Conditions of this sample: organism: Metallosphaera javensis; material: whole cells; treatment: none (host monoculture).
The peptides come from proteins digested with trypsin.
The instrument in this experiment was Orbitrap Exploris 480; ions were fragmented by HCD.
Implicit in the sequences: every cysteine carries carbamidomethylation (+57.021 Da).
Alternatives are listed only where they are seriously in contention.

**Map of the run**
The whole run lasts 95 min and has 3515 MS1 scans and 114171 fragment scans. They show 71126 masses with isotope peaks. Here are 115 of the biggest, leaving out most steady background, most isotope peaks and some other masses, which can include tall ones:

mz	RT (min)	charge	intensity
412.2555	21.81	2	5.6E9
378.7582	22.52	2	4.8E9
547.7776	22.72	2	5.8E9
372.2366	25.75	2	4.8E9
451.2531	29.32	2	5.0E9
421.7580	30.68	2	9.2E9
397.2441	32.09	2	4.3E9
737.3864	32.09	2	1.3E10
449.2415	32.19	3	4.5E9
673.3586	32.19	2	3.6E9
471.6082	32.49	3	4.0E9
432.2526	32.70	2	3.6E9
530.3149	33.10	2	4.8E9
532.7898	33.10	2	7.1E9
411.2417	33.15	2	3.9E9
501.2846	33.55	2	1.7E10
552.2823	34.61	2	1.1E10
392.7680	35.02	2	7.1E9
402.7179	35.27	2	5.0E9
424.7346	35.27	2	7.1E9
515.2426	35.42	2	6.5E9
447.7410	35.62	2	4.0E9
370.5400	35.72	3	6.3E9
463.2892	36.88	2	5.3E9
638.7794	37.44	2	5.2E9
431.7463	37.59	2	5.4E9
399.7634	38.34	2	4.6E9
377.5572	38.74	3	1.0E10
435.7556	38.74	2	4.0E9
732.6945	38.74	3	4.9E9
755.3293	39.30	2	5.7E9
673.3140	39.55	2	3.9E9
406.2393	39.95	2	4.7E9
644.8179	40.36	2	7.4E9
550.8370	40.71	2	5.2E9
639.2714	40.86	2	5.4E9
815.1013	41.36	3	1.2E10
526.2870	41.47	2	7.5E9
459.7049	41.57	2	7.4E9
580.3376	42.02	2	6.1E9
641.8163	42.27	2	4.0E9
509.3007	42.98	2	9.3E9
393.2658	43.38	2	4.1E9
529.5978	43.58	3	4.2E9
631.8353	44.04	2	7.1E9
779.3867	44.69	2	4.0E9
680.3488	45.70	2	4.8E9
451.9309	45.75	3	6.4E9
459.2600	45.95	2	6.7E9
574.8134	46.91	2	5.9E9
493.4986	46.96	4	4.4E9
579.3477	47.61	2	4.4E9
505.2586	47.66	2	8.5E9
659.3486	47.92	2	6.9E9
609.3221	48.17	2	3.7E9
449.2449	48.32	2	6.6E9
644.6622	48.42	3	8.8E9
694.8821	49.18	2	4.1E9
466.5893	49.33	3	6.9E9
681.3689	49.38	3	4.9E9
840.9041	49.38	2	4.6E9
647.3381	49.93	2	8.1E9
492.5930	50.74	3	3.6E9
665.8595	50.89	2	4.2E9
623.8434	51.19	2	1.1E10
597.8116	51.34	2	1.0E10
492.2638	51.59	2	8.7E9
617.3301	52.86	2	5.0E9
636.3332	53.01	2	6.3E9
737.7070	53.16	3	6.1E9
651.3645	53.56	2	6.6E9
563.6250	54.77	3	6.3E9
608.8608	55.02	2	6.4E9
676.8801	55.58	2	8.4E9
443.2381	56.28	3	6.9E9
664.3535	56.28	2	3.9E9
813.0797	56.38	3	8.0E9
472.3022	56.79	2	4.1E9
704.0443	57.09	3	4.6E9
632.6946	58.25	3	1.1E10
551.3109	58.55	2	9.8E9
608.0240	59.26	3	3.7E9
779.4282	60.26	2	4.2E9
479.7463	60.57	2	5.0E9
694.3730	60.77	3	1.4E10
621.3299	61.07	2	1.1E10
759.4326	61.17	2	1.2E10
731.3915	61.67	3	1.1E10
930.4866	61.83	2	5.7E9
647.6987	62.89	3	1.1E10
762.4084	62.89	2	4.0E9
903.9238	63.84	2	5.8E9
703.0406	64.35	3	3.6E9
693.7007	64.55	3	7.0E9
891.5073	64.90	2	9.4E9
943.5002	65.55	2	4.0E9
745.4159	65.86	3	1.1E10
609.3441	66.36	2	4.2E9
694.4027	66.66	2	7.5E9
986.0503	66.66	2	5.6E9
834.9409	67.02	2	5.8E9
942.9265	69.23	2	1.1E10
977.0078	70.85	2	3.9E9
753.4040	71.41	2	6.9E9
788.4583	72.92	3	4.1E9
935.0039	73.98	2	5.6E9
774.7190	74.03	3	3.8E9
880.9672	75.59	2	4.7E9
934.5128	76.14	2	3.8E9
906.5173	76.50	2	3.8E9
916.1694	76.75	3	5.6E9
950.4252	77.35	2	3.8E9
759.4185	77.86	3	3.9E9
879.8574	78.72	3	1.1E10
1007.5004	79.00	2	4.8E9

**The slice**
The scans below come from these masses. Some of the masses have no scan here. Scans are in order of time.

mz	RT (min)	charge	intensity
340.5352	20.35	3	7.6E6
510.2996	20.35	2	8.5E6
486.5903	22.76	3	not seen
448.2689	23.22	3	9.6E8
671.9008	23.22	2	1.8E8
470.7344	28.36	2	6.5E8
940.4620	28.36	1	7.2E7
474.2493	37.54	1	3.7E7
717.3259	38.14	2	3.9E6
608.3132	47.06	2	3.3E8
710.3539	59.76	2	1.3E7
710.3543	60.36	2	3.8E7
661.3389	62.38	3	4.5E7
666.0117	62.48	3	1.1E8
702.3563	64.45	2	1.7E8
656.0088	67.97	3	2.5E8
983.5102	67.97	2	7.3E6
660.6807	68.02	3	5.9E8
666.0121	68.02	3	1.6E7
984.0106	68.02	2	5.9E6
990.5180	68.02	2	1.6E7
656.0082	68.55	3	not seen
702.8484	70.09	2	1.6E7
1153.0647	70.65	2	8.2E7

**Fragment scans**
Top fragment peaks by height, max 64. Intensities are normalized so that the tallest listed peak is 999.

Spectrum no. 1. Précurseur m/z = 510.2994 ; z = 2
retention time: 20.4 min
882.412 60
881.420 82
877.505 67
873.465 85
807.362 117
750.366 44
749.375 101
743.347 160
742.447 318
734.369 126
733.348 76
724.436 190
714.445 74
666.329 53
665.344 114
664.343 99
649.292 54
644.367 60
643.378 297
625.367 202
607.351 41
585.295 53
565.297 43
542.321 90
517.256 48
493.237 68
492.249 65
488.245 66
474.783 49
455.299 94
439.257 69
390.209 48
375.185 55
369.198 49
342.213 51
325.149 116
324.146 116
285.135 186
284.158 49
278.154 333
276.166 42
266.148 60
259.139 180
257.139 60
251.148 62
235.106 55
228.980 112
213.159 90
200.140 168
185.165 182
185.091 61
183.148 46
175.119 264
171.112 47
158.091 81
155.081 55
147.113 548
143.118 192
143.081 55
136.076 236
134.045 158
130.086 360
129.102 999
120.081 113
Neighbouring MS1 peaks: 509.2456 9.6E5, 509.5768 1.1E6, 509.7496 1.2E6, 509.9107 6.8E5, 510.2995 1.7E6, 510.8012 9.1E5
Possible sequences: {"AAGK[+14.0157]ISTVMK": "fairly confident"}
Ion assignments:
129.102	y1-H2O
130.086	y1-NH3
143.081	b2
147.113	y1
278.154	y2
342.213	b4
439.257	y8²⁺
455.299	b5
474.783	y9²⁺
542.321	b6
565.297	y5
625.367	b7-H2O
643.378	b7
724.436	b8-H2O
742.447	b8
877.505	y8

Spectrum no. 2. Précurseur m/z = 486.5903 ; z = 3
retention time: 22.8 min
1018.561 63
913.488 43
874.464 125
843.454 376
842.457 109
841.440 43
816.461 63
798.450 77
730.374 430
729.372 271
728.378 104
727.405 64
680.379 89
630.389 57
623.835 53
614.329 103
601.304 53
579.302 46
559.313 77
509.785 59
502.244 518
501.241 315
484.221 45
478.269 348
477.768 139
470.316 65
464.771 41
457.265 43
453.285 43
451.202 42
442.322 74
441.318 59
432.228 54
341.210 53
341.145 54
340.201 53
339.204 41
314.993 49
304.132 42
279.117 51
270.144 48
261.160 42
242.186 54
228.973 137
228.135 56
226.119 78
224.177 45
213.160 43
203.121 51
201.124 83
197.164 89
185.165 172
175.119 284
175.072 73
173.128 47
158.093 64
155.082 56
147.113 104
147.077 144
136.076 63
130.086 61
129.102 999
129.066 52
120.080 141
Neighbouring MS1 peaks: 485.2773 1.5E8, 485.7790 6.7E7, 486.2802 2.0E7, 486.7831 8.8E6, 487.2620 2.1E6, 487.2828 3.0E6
Possible sequences: no reliable match
Several fragments fit a peptide of similar m/z: RGEGLTLAR [z=2] - y1 175.119, b6 614.329, y6 630.389, b7 727.405, b8 798.450, y8 816.461

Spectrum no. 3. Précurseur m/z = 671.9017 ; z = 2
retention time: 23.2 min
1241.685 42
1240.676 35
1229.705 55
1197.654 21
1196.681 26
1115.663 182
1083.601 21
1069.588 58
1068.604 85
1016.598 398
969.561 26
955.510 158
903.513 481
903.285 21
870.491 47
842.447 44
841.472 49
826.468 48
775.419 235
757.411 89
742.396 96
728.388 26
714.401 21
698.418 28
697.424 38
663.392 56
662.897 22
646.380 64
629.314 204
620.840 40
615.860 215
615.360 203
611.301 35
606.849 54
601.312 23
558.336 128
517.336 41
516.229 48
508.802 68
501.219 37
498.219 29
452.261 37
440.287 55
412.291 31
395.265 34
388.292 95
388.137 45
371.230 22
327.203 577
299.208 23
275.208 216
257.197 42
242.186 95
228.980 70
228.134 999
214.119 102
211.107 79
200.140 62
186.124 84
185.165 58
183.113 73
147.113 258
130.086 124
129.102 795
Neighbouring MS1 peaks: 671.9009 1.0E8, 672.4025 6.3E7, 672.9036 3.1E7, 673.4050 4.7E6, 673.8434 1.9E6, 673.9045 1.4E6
Possible sequences: no reliable match

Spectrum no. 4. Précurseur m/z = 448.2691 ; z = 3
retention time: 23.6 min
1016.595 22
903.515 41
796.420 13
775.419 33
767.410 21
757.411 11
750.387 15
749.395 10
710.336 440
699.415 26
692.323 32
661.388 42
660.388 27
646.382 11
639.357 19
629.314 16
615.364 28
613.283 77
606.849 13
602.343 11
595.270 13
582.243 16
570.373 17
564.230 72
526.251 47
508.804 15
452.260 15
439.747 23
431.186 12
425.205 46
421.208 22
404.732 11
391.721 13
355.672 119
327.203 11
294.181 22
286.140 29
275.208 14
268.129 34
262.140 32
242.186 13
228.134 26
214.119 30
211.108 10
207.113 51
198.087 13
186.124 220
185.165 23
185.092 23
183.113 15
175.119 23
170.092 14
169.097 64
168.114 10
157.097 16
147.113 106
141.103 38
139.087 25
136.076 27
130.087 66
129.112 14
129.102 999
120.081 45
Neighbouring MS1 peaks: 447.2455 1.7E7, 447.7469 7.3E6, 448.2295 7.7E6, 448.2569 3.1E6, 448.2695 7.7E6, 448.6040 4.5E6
Possible sequences: not identified

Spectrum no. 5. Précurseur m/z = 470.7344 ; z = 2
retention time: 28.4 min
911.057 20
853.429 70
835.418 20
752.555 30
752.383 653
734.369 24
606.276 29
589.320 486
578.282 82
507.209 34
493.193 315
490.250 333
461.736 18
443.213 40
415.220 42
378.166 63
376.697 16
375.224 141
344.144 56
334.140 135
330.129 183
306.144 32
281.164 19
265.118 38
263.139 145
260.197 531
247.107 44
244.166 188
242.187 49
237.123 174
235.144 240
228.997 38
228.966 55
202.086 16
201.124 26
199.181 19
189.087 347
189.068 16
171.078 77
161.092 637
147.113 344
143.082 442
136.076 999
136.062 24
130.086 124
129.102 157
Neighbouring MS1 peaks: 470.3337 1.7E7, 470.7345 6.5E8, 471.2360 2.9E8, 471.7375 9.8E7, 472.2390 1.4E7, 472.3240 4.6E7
Possible sequences: {"STYVDDIK": "confident"}
Ion assignments:
129.102	y1-H2O
130.086	y1-NH3
136.076	immonium Y
147.113	y1
161.092	a2
171.078	b2-H2O
189.087	b2
235.144	internal YV-CO
237.123	internal TY-CO
242.187	y2-H2O
247.107	internal TY-H2O
260.197	y2
263.139	internal YV
265.118	internal TY
330.129	internal VDD
334.140	b3-H2O
344.144	internal DDI
375.224	y3
376.697	y6²⁺
378.166	internal YVD
443.213	internal VDDI
490.250	y4
493.193	internal YVDD
589.320	y5
734.369	y6-H2O
752.383	y6
835.418	y7-H2O
853.429	y7

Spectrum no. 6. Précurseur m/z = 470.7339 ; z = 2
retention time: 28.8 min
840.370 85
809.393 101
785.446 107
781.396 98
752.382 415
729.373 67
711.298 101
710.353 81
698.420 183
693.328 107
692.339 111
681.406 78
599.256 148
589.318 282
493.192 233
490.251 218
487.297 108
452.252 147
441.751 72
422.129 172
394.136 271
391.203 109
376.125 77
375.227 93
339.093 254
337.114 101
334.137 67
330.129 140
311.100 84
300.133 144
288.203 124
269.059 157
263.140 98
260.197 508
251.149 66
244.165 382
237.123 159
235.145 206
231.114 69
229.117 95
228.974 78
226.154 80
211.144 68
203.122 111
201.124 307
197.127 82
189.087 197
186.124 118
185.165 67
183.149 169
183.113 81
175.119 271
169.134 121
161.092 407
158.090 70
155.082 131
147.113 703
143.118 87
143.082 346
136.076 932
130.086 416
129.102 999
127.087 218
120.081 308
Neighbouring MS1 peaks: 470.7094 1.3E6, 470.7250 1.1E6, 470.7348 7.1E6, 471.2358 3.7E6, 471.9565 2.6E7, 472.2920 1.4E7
The same precursor as scan 5 and at about the same time. The peaks in common include that scan's b2, y1, y2, y3, y4, y5 and y6.
Possible sequences: {"STYVDDIK": "confident"}
Ion assignments:
129.102	y1-H2O
130.086	y1-NH3
136.076	immonium Y
147.113	y1
161.092	a2
189.087	b2
260.197	y2
330.129	internal VDD
334.137	b3-H2O
375.227	y3
490.251	y4
493.192	internal YVDD
589.318	y5
752.382	y6

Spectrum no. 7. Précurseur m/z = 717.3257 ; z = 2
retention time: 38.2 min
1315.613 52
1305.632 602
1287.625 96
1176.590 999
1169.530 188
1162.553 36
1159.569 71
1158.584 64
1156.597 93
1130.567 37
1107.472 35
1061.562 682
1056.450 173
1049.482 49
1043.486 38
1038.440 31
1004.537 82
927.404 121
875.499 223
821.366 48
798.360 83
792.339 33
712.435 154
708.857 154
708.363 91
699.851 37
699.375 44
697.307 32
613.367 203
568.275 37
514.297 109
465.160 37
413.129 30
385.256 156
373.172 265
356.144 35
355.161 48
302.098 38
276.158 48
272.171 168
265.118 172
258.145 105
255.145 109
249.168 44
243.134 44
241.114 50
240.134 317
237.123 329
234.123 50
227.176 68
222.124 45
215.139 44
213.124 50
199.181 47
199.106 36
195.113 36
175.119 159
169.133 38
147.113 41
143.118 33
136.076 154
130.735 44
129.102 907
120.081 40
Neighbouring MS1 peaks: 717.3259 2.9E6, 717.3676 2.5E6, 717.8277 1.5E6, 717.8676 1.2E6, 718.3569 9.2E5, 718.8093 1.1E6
Possible sequences: {"TYLEETEEYTR": "confident"}
Ion assignments:
136.076	immonium Y
175.119	y1
237.123	a2
265.118	b2
568.275	y4
697.307	y5
798.360	y6
927.404	y7
1038.440	y8-H2O
1056.450	y8
1169.530	y9

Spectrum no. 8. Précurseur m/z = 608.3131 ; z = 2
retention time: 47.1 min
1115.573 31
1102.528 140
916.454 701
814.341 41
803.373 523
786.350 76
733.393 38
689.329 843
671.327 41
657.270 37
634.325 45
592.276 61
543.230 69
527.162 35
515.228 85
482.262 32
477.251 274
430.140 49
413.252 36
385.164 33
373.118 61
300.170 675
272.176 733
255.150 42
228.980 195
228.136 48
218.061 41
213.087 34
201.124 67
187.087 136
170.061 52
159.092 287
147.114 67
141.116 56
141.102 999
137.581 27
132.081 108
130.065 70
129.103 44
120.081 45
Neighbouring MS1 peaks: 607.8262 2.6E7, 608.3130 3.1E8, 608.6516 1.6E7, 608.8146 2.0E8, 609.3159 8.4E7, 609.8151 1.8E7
Possible sequences: {"IWINPDCGLK": "confident"}
Ion assignments:
129.103	y1-H2O
147.114	y1
159.092	immonium W
213.087	internal PD
218.061	internal CG
228.136	internal IN
272.176	a2
300.170	b2
373.118	internal PDC
413.252	b3
430.140	internal PDCG
477.251	y4
592.276	y5
671.327	y6-H2O
689.329	y6
786.350	y7-NH3
803.373	y7
916.454	y8
1102.528	y9

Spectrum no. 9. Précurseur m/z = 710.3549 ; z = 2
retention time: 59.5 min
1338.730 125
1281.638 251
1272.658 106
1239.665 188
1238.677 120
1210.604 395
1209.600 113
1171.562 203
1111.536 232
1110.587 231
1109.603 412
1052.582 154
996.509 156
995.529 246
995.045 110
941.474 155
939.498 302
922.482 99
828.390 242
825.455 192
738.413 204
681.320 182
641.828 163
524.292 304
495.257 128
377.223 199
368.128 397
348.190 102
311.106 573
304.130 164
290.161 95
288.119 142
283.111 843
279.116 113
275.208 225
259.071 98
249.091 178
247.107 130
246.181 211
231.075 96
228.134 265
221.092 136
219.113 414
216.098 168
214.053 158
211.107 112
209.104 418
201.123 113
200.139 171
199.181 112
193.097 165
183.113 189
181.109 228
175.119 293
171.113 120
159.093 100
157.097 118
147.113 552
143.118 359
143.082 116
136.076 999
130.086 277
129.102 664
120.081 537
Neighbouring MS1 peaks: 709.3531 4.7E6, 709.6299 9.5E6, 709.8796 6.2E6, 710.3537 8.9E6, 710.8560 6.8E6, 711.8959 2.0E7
Possible sequences: {"M[+15.9949]YGLNSTIFMVK": "confident"}
Ion assignments:
120.081	immonium F
129.102	y1-H2O
130.086	y1-NH3
136.076	immonium Y
143.118	internal GL-CO
147.113	y1
171.113	internal GL
193.097	internal YG-CO
200.139	internal LN-CO
221.092	internal YG
228.134	internal LN
246.181	y2
247.107	b2-CH4SO
279.116	internal FM
283.111	a2
304.130	b3-CH4SO
311.106	b2
368.128	b3
377.223	y3
524.292	y4
825.455	y7
939.498	y8
1052.582	y9
1109.603	y10
1209.600	b11-CH4SO
1272.658	y11
Likely also present: TM[+15.9949]TELFGEFGSGK [z=2] - b2 249.091, y4 348.190, y5 495.257, y7 681.320, y8 828.390, y9 941.474, y11 1171.562

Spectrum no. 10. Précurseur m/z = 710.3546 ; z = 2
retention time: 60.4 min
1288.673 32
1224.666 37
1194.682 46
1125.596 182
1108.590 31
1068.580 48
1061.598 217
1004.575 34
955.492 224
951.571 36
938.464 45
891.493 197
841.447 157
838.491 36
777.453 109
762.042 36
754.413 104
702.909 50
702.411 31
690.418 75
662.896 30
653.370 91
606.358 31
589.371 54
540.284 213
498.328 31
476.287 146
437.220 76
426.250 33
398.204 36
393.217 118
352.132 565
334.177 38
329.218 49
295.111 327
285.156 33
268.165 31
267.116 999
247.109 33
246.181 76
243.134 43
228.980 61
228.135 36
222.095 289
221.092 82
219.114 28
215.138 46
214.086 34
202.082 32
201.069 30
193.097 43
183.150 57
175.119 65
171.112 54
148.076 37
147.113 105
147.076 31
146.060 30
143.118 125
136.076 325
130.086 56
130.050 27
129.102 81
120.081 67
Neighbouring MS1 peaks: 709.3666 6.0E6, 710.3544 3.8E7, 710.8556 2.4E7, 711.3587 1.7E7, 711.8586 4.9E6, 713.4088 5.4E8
Possible sequences: {"MYGLNSTIFM[+15.9949]VK": "confident"}
Ion assignments:
120.081	immonium F
129.102	y1-H2O
130.086	y1-NH3
136.076	immonium Y
143.118	internal GL-CO
147.113	y1
171.112	internal GL
193.097	internal YG-CO
202.082	internal NS
215.138	internal TI
219.114	internal M[+15.9949]V-CO
221.092	internal YG
228.135	internal LN
246.181	y2
247.109	internal M[+15.9949]V
267.116	a2
285.156	internal GLN
295.111	b2
329.218	y3-CH4SO
334.177	internal YGL
352.132	b3
393.217	y3
476.287	y4-CH4SO
540.284	y4
589.371	y5-CH4SO
653.370	y5
690.418	y6-CH4SO
754.413	y6
777.453	y7-CH4SO
841.447	y7
891.493	y8-CH4SO
938.464	y8-NH3
955.492	y8
1004.575	y9-CH4SO
1061.598	y10-CH4SO
1068.580	y9
1125.596	y10
1224.666	y11-CH4SO

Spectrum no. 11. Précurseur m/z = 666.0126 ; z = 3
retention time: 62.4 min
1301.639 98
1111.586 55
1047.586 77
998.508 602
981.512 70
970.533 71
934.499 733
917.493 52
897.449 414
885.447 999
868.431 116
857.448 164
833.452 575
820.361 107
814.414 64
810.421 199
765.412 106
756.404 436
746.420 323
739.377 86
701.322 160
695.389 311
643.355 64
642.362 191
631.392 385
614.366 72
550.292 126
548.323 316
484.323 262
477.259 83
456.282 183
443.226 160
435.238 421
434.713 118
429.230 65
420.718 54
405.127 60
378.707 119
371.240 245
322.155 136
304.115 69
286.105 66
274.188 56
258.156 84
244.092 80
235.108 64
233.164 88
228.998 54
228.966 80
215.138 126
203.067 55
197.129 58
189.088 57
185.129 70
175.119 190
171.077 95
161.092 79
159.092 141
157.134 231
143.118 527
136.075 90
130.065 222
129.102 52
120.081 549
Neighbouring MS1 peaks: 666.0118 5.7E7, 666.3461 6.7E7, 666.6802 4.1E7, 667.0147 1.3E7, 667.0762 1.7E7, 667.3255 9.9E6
Possible sequences: {"ALK[+14.0157]EWNELTSDFIIM[+15.9949]R": "leaning", "ALKE[+14.0157]WNELTSDFIIM[+15.9949]R": "doubtful"}
Ion assignments (first sequence):
120.081	immonium F
157.134	a2
159.092	immonium W
161.092	internal TS-CO
171.077	internal TS-H2O
175.119	y1
185.129	b2
189.088	internal TS
197.129	internal LT-H2O
203.067	internal SD
215.138	internal LT
244.092	internal NE
258.156	y2-CH4SO
286.105	internal TSD-H2O
304.115	internal TSD
322.155	y2
371.240	y3-CH4SO
378.707	b6²⁺
434.713	b7-NH3²⁺
435.238	y3
443.226	b7²⁺
456.282	b4
484.323	y4-CH4SO
548.323	y4
550.292	b9²⁺
614.366	a5
631.392	y5-CH4SO
642.362	b5
695.389	y5
739.377	b6-NH3
746.420	y6-CH4SO
756.404	b6
810.421	y6
833.452	y7-CH4SO
857.448	a7
885.447	b7
897.449	y7
934.499	y8-CH4SO
981.512	b8-NH3
998.508	y8
1047.586	y9-CH4SO
1111.586	y9
1301.639	b11

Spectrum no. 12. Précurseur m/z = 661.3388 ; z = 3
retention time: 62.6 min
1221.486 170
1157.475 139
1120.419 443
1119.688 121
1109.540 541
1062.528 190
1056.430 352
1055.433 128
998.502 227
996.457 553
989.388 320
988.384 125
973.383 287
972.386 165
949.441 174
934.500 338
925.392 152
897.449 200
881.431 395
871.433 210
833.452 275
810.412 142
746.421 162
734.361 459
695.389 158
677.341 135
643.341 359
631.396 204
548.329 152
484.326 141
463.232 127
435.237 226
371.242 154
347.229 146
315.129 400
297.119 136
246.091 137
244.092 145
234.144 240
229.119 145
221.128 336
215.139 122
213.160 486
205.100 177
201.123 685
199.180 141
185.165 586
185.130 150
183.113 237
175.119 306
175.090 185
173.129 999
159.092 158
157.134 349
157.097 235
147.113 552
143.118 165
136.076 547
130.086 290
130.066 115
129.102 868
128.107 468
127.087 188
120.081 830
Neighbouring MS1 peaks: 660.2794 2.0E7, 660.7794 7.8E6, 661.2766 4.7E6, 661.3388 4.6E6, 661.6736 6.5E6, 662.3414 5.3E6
Possible sequences: {"ALKEWNELTSDFIIM[+15.9949]R": "confident"}
Ion assignments:
120.081	immonium F
157.134	a2
159.092	immonium W
175.119	y1
185.130	b2
371.242	y3-CH4SO
435.237	y3
484.326	y4-CH4SO
548.329	y4
631.396	y5-CH4SO
695.389	y5
746.421	y6-CH4SO
810.412	y6
833.452	y7-CH4SO
871.433	b7
897.449	y7
934.500	y8-CH4SO
998.502	y8
Likely also present: IVLDFGSGINMR [z=2] - b2 213.160, y6 677.341, y7 734.361, y8 881.431, y9 996.457, y10 1109.540

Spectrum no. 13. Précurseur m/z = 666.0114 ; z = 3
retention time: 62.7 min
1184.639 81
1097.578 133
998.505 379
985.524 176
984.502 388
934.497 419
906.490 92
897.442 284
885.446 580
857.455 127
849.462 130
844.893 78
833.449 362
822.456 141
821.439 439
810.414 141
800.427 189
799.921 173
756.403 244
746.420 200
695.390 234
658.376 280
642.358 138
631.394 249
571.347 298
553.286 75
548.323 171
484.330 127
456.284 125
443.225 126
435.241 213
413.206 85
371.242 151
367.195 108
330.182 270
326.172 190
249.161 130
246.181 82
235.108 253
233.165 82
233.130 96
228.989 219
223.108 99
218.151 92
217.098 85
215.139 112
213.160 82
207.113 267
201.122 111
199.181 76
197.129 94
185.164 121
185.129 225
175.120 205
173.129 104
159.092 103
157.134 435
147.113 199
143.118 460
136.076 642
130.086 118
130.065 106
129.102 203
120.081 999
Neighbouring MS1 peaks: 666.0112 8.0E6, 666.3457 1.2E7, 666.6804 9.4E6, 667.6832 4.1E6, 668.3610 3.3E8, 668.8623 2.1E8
Relative to scan 12, the neutral mass is about 14.02 Da heavier. Recurring here: that scan's b2, y1, y3, y4, y5, y6, y7 and y8. Shifted by that mass: scan 12's b7 to 885.446.
Possible sequences: {"ALK[+14.0157]EWNELTSDFIIM[+15.9949]R": "leaning", "ALKE[+14.0157]WNELTSDFIIM[+15.9949]R": "doubtful"}
Ion assignments (first sequence):
120.081	immonium F
157.134	a2
159.092	immonium W
175.120	y1
185.129	b2
371.242	y3-CH4SO
435.241	y3
443.225	b7²⁺
456.284	b4
548.323	y4
631.394	y5-CH4SO
642.358	b5
695.390	y5
746.420	y6-CH4SO
756.403	b6
810.414	y6
833.449	y7-CH4SO
857.455	a7
885.446	b7
897.442	y7
934.497	y8-CH4SO
998.505	y8

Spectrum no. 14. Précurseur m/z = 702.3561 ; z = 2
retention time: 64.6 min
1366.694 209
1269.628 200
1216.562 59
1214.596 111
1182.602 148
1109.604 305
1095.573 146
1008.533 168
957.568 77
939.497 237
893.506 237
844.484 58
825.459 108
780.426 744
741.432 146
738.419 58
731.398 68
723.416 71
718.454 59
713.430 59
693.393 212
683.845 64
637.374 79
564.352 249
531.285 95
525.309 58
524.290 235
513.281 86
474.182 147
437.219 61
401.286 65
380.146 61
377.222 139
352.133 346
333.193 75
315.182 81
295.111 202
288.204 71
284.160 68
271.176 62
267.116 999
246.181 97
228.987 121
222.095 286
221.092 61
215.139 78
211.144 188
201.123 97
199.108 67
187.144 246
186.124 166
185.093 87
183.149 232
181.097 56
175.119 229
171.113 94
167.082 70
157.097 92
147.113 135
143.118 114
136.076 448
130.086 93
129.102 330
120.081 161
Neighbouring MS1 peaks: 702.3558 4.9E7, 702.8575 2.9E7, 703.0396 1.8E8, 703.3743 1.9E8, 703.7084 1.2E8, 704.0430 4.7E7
Against scan 10, this peptide measures about 16.00 Da lighter. Shared peaks include that scan's b2, b3, y1 and y2. Moved by the same mass: that scan's y3 to 377.222, y4 to 524.290, y5 to 637.374, y6 to 738.419, y7 to 825.459.
Possible sequences: {"MYGLNSTIFMVK": "confident"}
Ion assignments:
120.081	immonium F
129.102	y1-H2O
130.086	y1-NH3
136.076	immonium Y
147.113	y1
246.181	y2
267.116	a2
295.111	b2
352.133	b3
377.222	y3
524.290	y4
637.374	y5
738.419	y6
825.459	y7
939.497	y8
1109.604	y10

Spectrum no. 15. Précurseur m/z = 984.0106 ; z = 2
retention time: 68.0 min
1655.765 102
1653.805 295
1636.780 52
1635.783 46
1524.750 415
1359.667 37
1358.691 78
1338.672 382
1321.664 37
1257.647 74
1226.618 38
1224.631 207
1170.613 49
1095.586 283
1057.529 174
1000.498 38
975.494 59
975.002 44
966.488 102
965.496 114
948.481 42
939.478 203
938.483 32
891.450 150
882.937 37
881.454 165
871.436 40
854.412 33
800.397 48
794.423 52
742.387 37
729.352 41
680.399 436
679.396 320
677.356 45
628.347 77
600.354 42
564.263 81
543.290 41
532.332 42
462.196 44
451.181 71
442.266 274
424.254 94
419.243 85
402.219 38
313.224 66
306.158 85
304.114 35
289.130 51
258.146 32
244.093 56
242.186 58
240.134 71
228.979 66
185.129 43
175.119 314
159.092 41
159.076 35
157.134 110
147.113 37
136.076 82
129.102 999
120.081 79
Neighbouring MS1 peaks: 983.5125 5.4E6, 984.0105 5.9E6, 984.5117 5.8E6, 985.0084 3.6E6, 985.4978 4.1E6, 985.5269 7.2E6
Possible sequences: {"ALKEWNELTSDFIIMR as its M+1 isotope": "confident"}
Ion assignments:
120.081	immonium F
157.134	a2
159.092	immonium W
175.119	y1
185.129	b2
240.134	internal KE-H2O
242.186	internal LK
244.093	internal NE
258.146	internal KE
289.130	y2-NH3
304.114	internal TSD
306.158	y2
313.224	b3
402.219	y3-NH3
419.243	y3
424.254	b4-H2O
442.266	b4
451.181	internal TSDF
532.332	y4
543.290	b9²⁺
600.354	a5
628.347	b5
679.396	y5
680.399	y5 M+1
742.387	b6
794.423	y6
854.412	b7-NH3
871.436	b7
881.454	y7
882.937	y14-NH3²⁺
891.450	y14²⁺
939.478	y15-NH3²⁺
975.002	precursor-NH3²⁺
1095.586	y9
1224.631	y10
1338.672	y11
1524.750	y12
1635.783	y13-H2O
1636.780	y13-NH3
1653.805	y13

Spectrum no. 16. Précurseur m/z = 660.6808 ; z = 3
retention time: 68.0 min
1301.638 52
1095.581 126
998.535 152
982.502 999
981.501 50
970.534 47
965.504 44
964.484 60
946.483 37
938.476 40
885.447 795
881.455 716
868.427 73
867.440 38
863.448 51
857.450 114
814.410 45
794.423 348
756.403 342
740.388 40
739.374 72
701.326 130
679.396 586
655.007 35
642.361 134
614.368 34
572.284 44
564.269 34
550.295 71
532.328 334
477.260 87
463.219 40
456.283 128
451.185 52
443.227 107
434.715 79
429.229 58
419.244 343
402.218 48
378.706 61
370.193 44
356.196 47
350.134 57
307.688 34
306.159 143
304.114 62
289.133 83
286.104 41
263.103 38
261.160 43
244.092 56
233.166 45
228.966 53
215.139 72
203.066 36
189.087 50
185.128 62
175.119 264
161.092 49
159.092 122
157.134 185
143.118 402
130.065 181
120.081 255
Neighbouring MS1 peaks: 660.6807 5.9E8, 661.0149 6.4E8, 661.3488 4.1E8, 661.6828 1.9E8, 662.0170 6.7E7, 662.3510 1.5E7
Possible sequences: {"ALK[+14.0157]EWNELTSDFIIMR": "leaning", "ALKE[+14.0157]WNELTSDFIIMR": "doubtful"}
Ion assignments (first sequence):
120.081	immonium F
157.134	a2
159.092	immonium W
161.092	internal TS-CO
175.119	y1
185.128	b2
189.087	internal TS
203.066	internal SD
215.139	internal LT
233.166	internal FI-CO
244.092	internal NE
261.160	internal FI
263.103	internal DF
286.104	internal TSD-H2O
289.133	y2-NH3
304.114	internal TSD
306.159	y2
350.134	internal SDF
370.193	b6-NH3²⁺
378.706	b6²⁺
402.218	y3-NH3
419.244	y3
434.715	b7-NH3²⁺
443.227	b7²⁺
451.185	internal TSDF
456.283	b4
463.219	internal SDFI
532.328	y4
550.295	b9²⁺
572.284	internal K[+14.0157]EWN
614.368	a5
642.361	b5
655.007	precursor-NH3³⁺
679.396	y5
739.374	b6-NH3
756.403	b6
794.423	y6
857.450	a7
863.448	y7-H2O
867.440	b7-H2O
868.427	b7-NH3
881.455	y7
885.447	b7
946.483	y15-NH3²⁺
964.484	y8-H2O
970.534	a8
981.501	b8-NH3
982.502	y8
998.535	b8
1095.581	y9
1301.638	b11

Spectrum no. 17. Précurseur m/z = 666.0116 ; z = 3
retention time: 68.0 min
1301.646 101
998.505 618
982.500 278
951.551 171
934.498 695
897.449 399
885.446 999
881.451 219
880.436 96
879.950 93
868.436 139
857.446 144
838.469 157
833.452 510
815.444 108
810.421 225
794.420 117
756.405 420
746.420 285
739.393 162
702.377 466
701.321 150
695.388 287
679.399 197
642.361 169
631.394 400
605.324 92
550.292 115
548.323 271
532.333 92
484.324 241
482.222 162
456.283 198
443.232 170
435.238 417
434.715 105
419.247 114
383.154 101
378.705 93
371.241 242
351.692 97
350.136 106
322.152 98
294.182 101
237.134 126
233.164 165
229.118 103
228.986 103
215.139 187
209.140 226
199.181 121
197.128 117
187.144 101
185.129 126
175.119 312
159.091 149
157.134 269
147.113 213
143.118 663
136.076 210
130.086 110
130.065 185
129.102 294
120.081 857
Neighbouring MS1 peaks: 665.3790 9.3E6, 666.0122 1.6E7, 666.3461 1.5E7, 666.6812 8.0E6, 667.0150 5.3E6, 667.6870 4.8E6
Compared with scan 12, this peptide measures about 14.02 Da heavier. Recurring here: scan 12's b2, y1, y3, y4, y5, y6, y7 and y8. Moved by the same mass: scan 12's b7 to 885.446.
Possible sequences: {"ALK[+14.0157]EWNELTSDFIIM[+15.9949]R": "leaning", "ALKE[+14.0157]WNELTSDFIIM[+15.9949]R": "doubtful"}
Ion assignments (first sequence):
120.081	immonium F
157.134	a2
159.091	immonium W
175.119	y1
185.129	b2
187.144	internal LT-CO
197.128	internal LT-H2O
215.139	internal LT
322.152	y2
350.136	internal SDF
371.241	y3-CH4SO
378.705	b6²⁺
434.715	b7-NH3²⁺
435.238	y3
443.232	b7²⁺
456.283	b4
484.324	y4-CH4SO
548.323	y4
550.292	b9²⁺
631.394	y5-CH4SO
642.361	b5
695.388	y5
746.420	y6-CH4SO
756.405	b6
810.421	y6
833.452	y7-CH4SO
885.446	b7
897.449	y7
934.498	y8-CH4SO
998.505	y8
1301.646	b11

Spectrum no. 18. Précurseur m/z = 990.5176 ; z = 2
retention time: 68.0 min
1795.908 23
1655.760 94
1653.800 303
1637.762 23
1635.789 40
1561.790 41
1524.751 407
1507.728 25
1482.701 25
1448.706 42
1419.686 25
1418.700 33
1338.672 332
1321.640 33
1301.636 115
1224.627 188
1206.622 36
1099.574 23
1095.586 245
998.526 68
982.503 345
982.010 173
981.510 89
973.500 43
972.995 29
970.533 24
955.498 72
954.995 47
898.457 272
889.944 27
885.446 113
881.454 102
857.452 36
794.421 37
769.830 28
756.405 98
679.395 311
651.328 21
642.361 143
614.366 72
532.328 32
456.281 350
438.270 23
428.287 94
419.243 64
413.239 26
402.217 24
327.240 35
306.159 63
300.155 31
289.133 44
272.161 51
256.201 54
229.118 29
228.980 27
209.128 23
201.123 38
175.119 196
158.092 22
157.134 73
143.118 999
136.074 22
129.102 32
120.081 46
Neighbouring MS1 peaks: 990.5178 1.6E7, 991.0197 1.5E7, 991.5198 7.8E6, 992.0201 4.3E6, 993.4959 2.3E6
Possible sequences: {"ALK[+14.0157]EWNELTSDFIIMR": "fairly confident"}
Ion assignments:
120.081	immonium F
157.134	a2
158.092	y1-NH3
175.119	y1
256.201	internal LK[+14.0157]
272.161	internal K[+14.0157]E
289.133	y2-NH3
306.159	y2
327.240	b3
402.217	y3-NH3
419.243	y3
428.287	a4
438.270	b4-H2O
456.281	b4
532.328	y4
614.366	a5
642.361	b5
651.328	b11²⁺
679.395	y5
756.405	b6
794.421	y6
857.452	a7
881.454	y7
885.446	b7
889.944	y14-NH3²⁺
898.457	y14²⁺
954.995	y15²⁺
955.498	y15²⁺ M+1
970.533	a8
981.510	precursor-H2O²⁺
982.010	precursor-NH3²⁺
982.503	y8
998.526	b8
1095.586	y9
1099.574	b9
1206.622	y10-H2O
1224.627	y10
1301.636	b11
1321.640	y11-NH3
1338.672	y11
1448.706	b12
1507.728	y12-NH3
1524.751	y12
1561.790	b13
1635.789	y13-H2O
1653.800	y13
1795.908	y14

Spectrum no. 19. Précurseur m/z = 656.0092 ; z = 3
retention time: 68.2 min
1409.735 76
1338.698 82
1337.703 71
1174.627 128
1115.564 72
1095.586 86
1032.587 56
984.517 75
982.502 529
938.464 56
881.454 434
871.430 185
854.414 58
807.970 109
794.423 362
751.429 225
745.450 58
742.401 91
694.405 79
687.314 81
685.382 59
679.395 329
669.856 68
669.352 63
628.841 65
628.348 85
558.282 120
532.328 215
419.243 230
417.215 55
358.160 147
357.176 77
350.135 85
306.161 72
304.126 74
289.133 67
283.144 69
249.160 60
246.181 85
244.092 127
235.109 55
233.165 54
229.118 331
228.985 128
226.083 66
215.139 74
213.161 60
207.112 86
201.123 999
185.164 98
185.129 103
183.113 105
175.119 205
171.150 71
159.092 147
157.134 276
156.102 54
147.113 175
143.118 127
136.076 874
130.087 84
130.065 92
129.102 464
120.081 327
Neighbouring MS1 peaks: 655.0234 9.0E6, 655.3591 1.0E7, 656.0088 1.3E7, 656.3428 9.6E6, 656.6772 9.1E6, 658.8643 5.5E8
Against scan 18, this peptide measures about 14.01 Da lighter. Recurring here: scan 18's y2, y3, y4, y5, y6, y7, y8 and y9. Shifted by that mass: scan 18's b5 to 628.348, b7 to 871.430, b8 to 984.517.
Possible sequences: {"ALKEWNELTSDFIIMR": "confident"}
Ion assignments:
120.081	immonium F
157.134	a2
159.092	immonium W
175.119	y1
185.129	b2
289.133	y2-NH3
306.161	y2
350.135	internal SDF
357.176	internal NEL
419.243	y3
532.328	y4
628.348	b5
679.395	y5
794.423	y6
871.430	b7
881.454	y7
982.502	y8
984.517	b8
1095.586	y9

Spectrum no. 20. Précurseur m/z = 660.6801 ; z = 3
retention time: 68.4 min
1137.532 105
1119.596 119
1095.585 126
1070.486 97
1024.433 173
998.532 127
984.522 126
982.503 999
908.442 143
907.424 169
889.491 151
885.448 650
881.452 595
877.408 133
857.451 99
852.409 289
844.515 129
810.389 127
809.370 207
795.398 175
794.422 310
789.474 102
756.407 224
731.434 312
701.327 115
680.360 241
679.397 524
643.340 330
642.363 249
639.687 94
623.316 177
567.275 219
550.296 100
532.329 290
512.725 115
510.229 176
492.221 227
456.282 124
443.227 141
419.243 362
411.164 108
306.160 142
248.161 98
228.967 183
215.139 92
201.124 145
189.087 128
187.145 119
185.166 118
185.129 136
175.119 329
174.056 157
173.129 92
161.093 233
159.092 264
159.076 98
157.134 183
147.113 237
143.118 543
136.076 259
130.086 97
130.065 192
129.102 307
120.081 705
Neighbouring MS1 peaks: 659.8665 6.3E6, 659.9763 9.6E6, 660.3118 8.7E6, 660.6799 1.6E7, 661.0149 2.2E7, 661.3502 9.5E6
The same neutral mass as scan 18, at another charge and at about the same time. The peaks in common include scan 18's y2, y3, y4, y5, y6, y7, y8 and y9.
Possible sequences: {"ALK[+14.0157]EWNELTSDFIIMR": "leaning", "ALKE[+14.0157]WNELTSDFIIMR": "doubtful"}
Ion assignments (first sequence):
120.081	immonium F
157.134	a2
159.092	immonium W
161.093	internal TS-CO
175.119	y1
185.129	b2
187.145	internal LT-CO
189.087	internal TS
215.139	internal LT
306.160	y2
419.243	y3
443.227	b7²⁺
456.282	b4
532.329	y4
550.296	b9²⁺
642.363	b5
679.397	y5
756.407	b6
794.422	y6
857.451	a7
881.452	y7
885.448	b7
982.503	y8
998.532	b8
1095.585	y9

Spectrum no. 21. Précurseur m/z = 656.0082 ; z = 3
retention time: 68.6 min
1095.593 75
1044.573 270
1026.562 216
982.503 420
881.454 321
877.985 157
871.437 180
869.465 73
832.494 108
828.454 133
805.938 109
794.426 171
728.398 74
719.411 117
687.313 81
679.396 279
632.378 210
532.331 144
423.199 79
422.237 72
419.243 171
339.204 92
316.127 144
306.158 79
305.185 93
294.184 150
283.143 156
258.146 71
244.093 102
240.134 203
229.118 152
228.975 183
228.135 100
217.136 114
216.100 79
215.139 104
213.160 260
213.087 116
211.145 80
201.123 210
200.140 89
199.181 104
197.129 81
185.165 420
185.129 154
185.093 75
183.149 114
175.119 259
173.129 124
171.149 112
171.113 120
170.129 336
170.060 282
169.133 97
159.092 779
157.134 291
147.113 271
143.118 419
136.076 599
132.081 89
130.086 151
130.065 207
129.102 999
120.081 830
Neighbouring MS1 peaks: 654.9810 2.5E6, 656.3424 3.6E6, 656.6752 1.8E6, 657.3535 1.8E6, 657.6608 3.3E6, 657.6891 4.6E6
The same precursor as scan 19 and at about the same time. Shared peaks include that scan's y2, y3, y4, y5, y6, y7, y8 and y9.
Possible sequences: {"ALKEWNELTSDFIIMR": "confident"}
Ion assignments:
120.081	immonium F
157.134	a2
159.092	immonium W
175.119	y1
185.129	b2
306.158	y2
419.243	y3
532.331	y4
679.396	y5
794.426	y6
871.437	b7
881.454	y7
982.503	y8
1095.593	y9

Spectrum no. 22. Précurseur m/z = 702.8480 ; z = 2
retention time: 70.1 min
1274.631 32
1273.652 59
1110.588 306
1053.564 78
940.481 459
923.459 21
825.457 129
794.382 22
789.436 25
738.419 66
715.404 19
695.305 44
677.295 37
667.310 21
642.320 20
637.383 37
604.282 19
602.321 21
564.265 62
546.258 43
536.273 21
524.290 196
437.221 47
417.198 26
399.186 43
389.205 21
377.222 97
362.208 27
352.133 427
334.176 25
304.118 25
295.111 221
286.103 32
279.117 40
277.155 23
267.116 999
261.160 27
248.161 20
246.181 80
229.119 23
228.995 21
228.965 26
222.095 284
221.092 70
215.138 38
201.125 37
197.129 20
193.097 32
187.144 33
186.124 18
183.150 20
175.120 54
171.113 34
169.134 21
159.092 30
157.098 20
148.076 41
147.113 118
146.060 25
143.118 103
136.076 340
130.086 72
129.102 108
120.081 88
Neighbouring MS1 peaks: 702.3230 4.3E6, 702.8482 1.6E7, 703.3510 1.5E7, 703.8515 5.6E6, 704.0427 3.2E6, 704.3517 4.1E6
Relative to scan 14, this peptide measures about 0.98 Da heavier. Shared peaks include scan 14's b2, b3, y1, y2, y3, y4, y6 and y7. Moved by the same mass: scan 14's y8 to 940.481, y10 to 1110.588.
Possible sequences: {"MYGLN[+0.9840]STIFMVK": "confident"}
Ion assignments:
120.081	immonium F
129.102	y1-H2O
130.086	y1-NH3
136.076	immonium Y
143.118	internal GL-CO
147.113	y1
171.113	internal GL
187.144	internal TI-CO
193.097	internal YG-CO
197.129	internal TI-H2O
201.125	internal LN[+0.9840]-CO
215.138	internal TI
221.092	internal YG
229.119	internal LN[+0.9840]
246.181	y2
261.160	internal IF
267.116	a2
279.117	internal FM
295.111	b2
334.176	internal YGL
352.133	b3
362.208	internal TIF
377.222	y3
417.198	internal LN[+0.9840]ST
524.290	y4
738.419	y6
825.457	y7
923.459	y8-NH3
940.481	y8
1053.564	y9
1110.588	y10
1273.652	y11

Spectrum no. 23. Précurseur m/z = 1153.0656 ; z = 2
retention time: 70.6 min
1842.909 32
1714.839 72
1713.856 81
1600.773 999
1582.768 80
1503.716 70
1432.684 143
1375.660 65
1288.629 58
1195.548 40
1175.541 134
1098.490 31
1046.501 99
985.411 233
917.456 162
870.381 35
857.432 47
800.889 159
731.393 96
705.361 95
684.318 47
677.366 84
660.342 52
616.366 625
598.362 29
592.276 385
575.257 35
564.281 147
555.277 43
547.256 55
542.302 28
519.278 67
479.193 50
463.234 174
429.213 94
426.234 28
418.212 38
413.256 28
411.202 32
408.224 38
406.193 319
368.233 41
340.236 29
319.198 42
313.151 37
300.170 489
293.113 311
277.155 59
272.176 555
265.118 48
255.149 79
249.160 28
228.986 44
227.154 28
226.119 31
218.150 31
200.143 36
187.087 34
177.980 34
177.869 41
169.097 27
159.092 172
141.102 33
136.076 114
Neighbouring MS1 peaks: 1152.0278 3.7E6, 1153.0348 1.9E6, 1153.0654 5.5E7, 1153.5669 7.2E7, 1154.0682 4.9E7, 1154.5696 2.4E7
Possible sequences: {"WIYELPAGSVE[+14.0157]EGEDPLSTAK": "doubtful"}
Ion assignments:
136.076	immonium Y
141.102	internal PA-CO
159.092	immonium W
169.097	internal PA
218.150	y2
226.119	internal PAG
249.160	internal IY-CO
265.118	internal YE-CO
272.176	a2
277.155	internal IY
293.113	internal YE
300.170	b2
313.151	internal PAGS
319.198	y3
463.234	b3
519.278	internal IYEL
555.277	internal PAGSVE[+14.0157]
564.281	a4
592.276	b4
598.362	y6-H2O
616.366	y6
677.366	a5
705.361	b5
731.393	y7
800.889	y16²⁺
857.432	y17²⁺
917.456	y9
1046.501	y10
1288.629	y12
1375.660	y13
1432.684	y14
1503.716	y15
1582.768	y16-H2O
1600.773	y16
1713.856	y17
1842.909	y18

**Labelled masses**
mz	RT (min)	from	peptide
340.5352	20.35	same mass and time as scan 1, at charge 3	AAGK[+14.0157]ISTVMK
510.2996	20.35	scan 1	AAGK[+14.0157]ISTVMK
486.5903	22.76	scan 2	unassigned
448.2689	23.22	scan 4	unassigned
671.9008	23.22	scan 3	unassigned
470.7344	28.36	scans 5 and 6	STYVDDIK
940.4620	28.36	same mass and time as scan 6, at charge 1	STYVDDIK
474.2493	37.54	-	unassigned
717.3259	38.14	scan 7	TYLEETEEYTR
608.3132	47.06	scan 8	IWINPDCGLK
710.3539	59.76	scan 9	M[+15.9949]YGLNSTIFMVK
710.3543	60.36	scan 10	MYGLNSTIFM[+15.9949]VK
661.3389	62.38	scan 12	ALKEWNELTSDFIIM[+15.9949]R
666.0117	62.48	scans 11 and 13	ALK[+14.0157]EWNELTSDFIIM[+15.9949]R (site uncertain)
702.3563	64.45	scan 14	MYGLNSTIFMVK
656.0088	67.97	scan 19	ALKEWNELTSDFIIMR
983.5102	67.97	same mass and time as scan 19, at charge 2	ALKEWNELTSDFIIMR
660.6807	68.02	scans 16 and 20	ALK[+14.0157]EWNELTSDFIIMR (site uncertain)
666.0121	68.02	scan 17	ALK[+14.0157]EWNELTSDFIIM[+15.9949]R (site uncertain)
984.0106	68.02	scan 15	ALKEWNELTSDFIIMR as its M+1 isotope
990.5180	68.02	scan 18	ALK[+14.0157]EWNELTSDFIIMR
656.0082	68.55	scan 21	ALKEWNELTSDFIIMR
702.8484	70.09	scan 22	MYGLN[+0.9840]STIFMVK
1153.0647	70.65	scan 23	WIYELPAGSVE[+14.0157]EGEDPLSTAK (only a guess)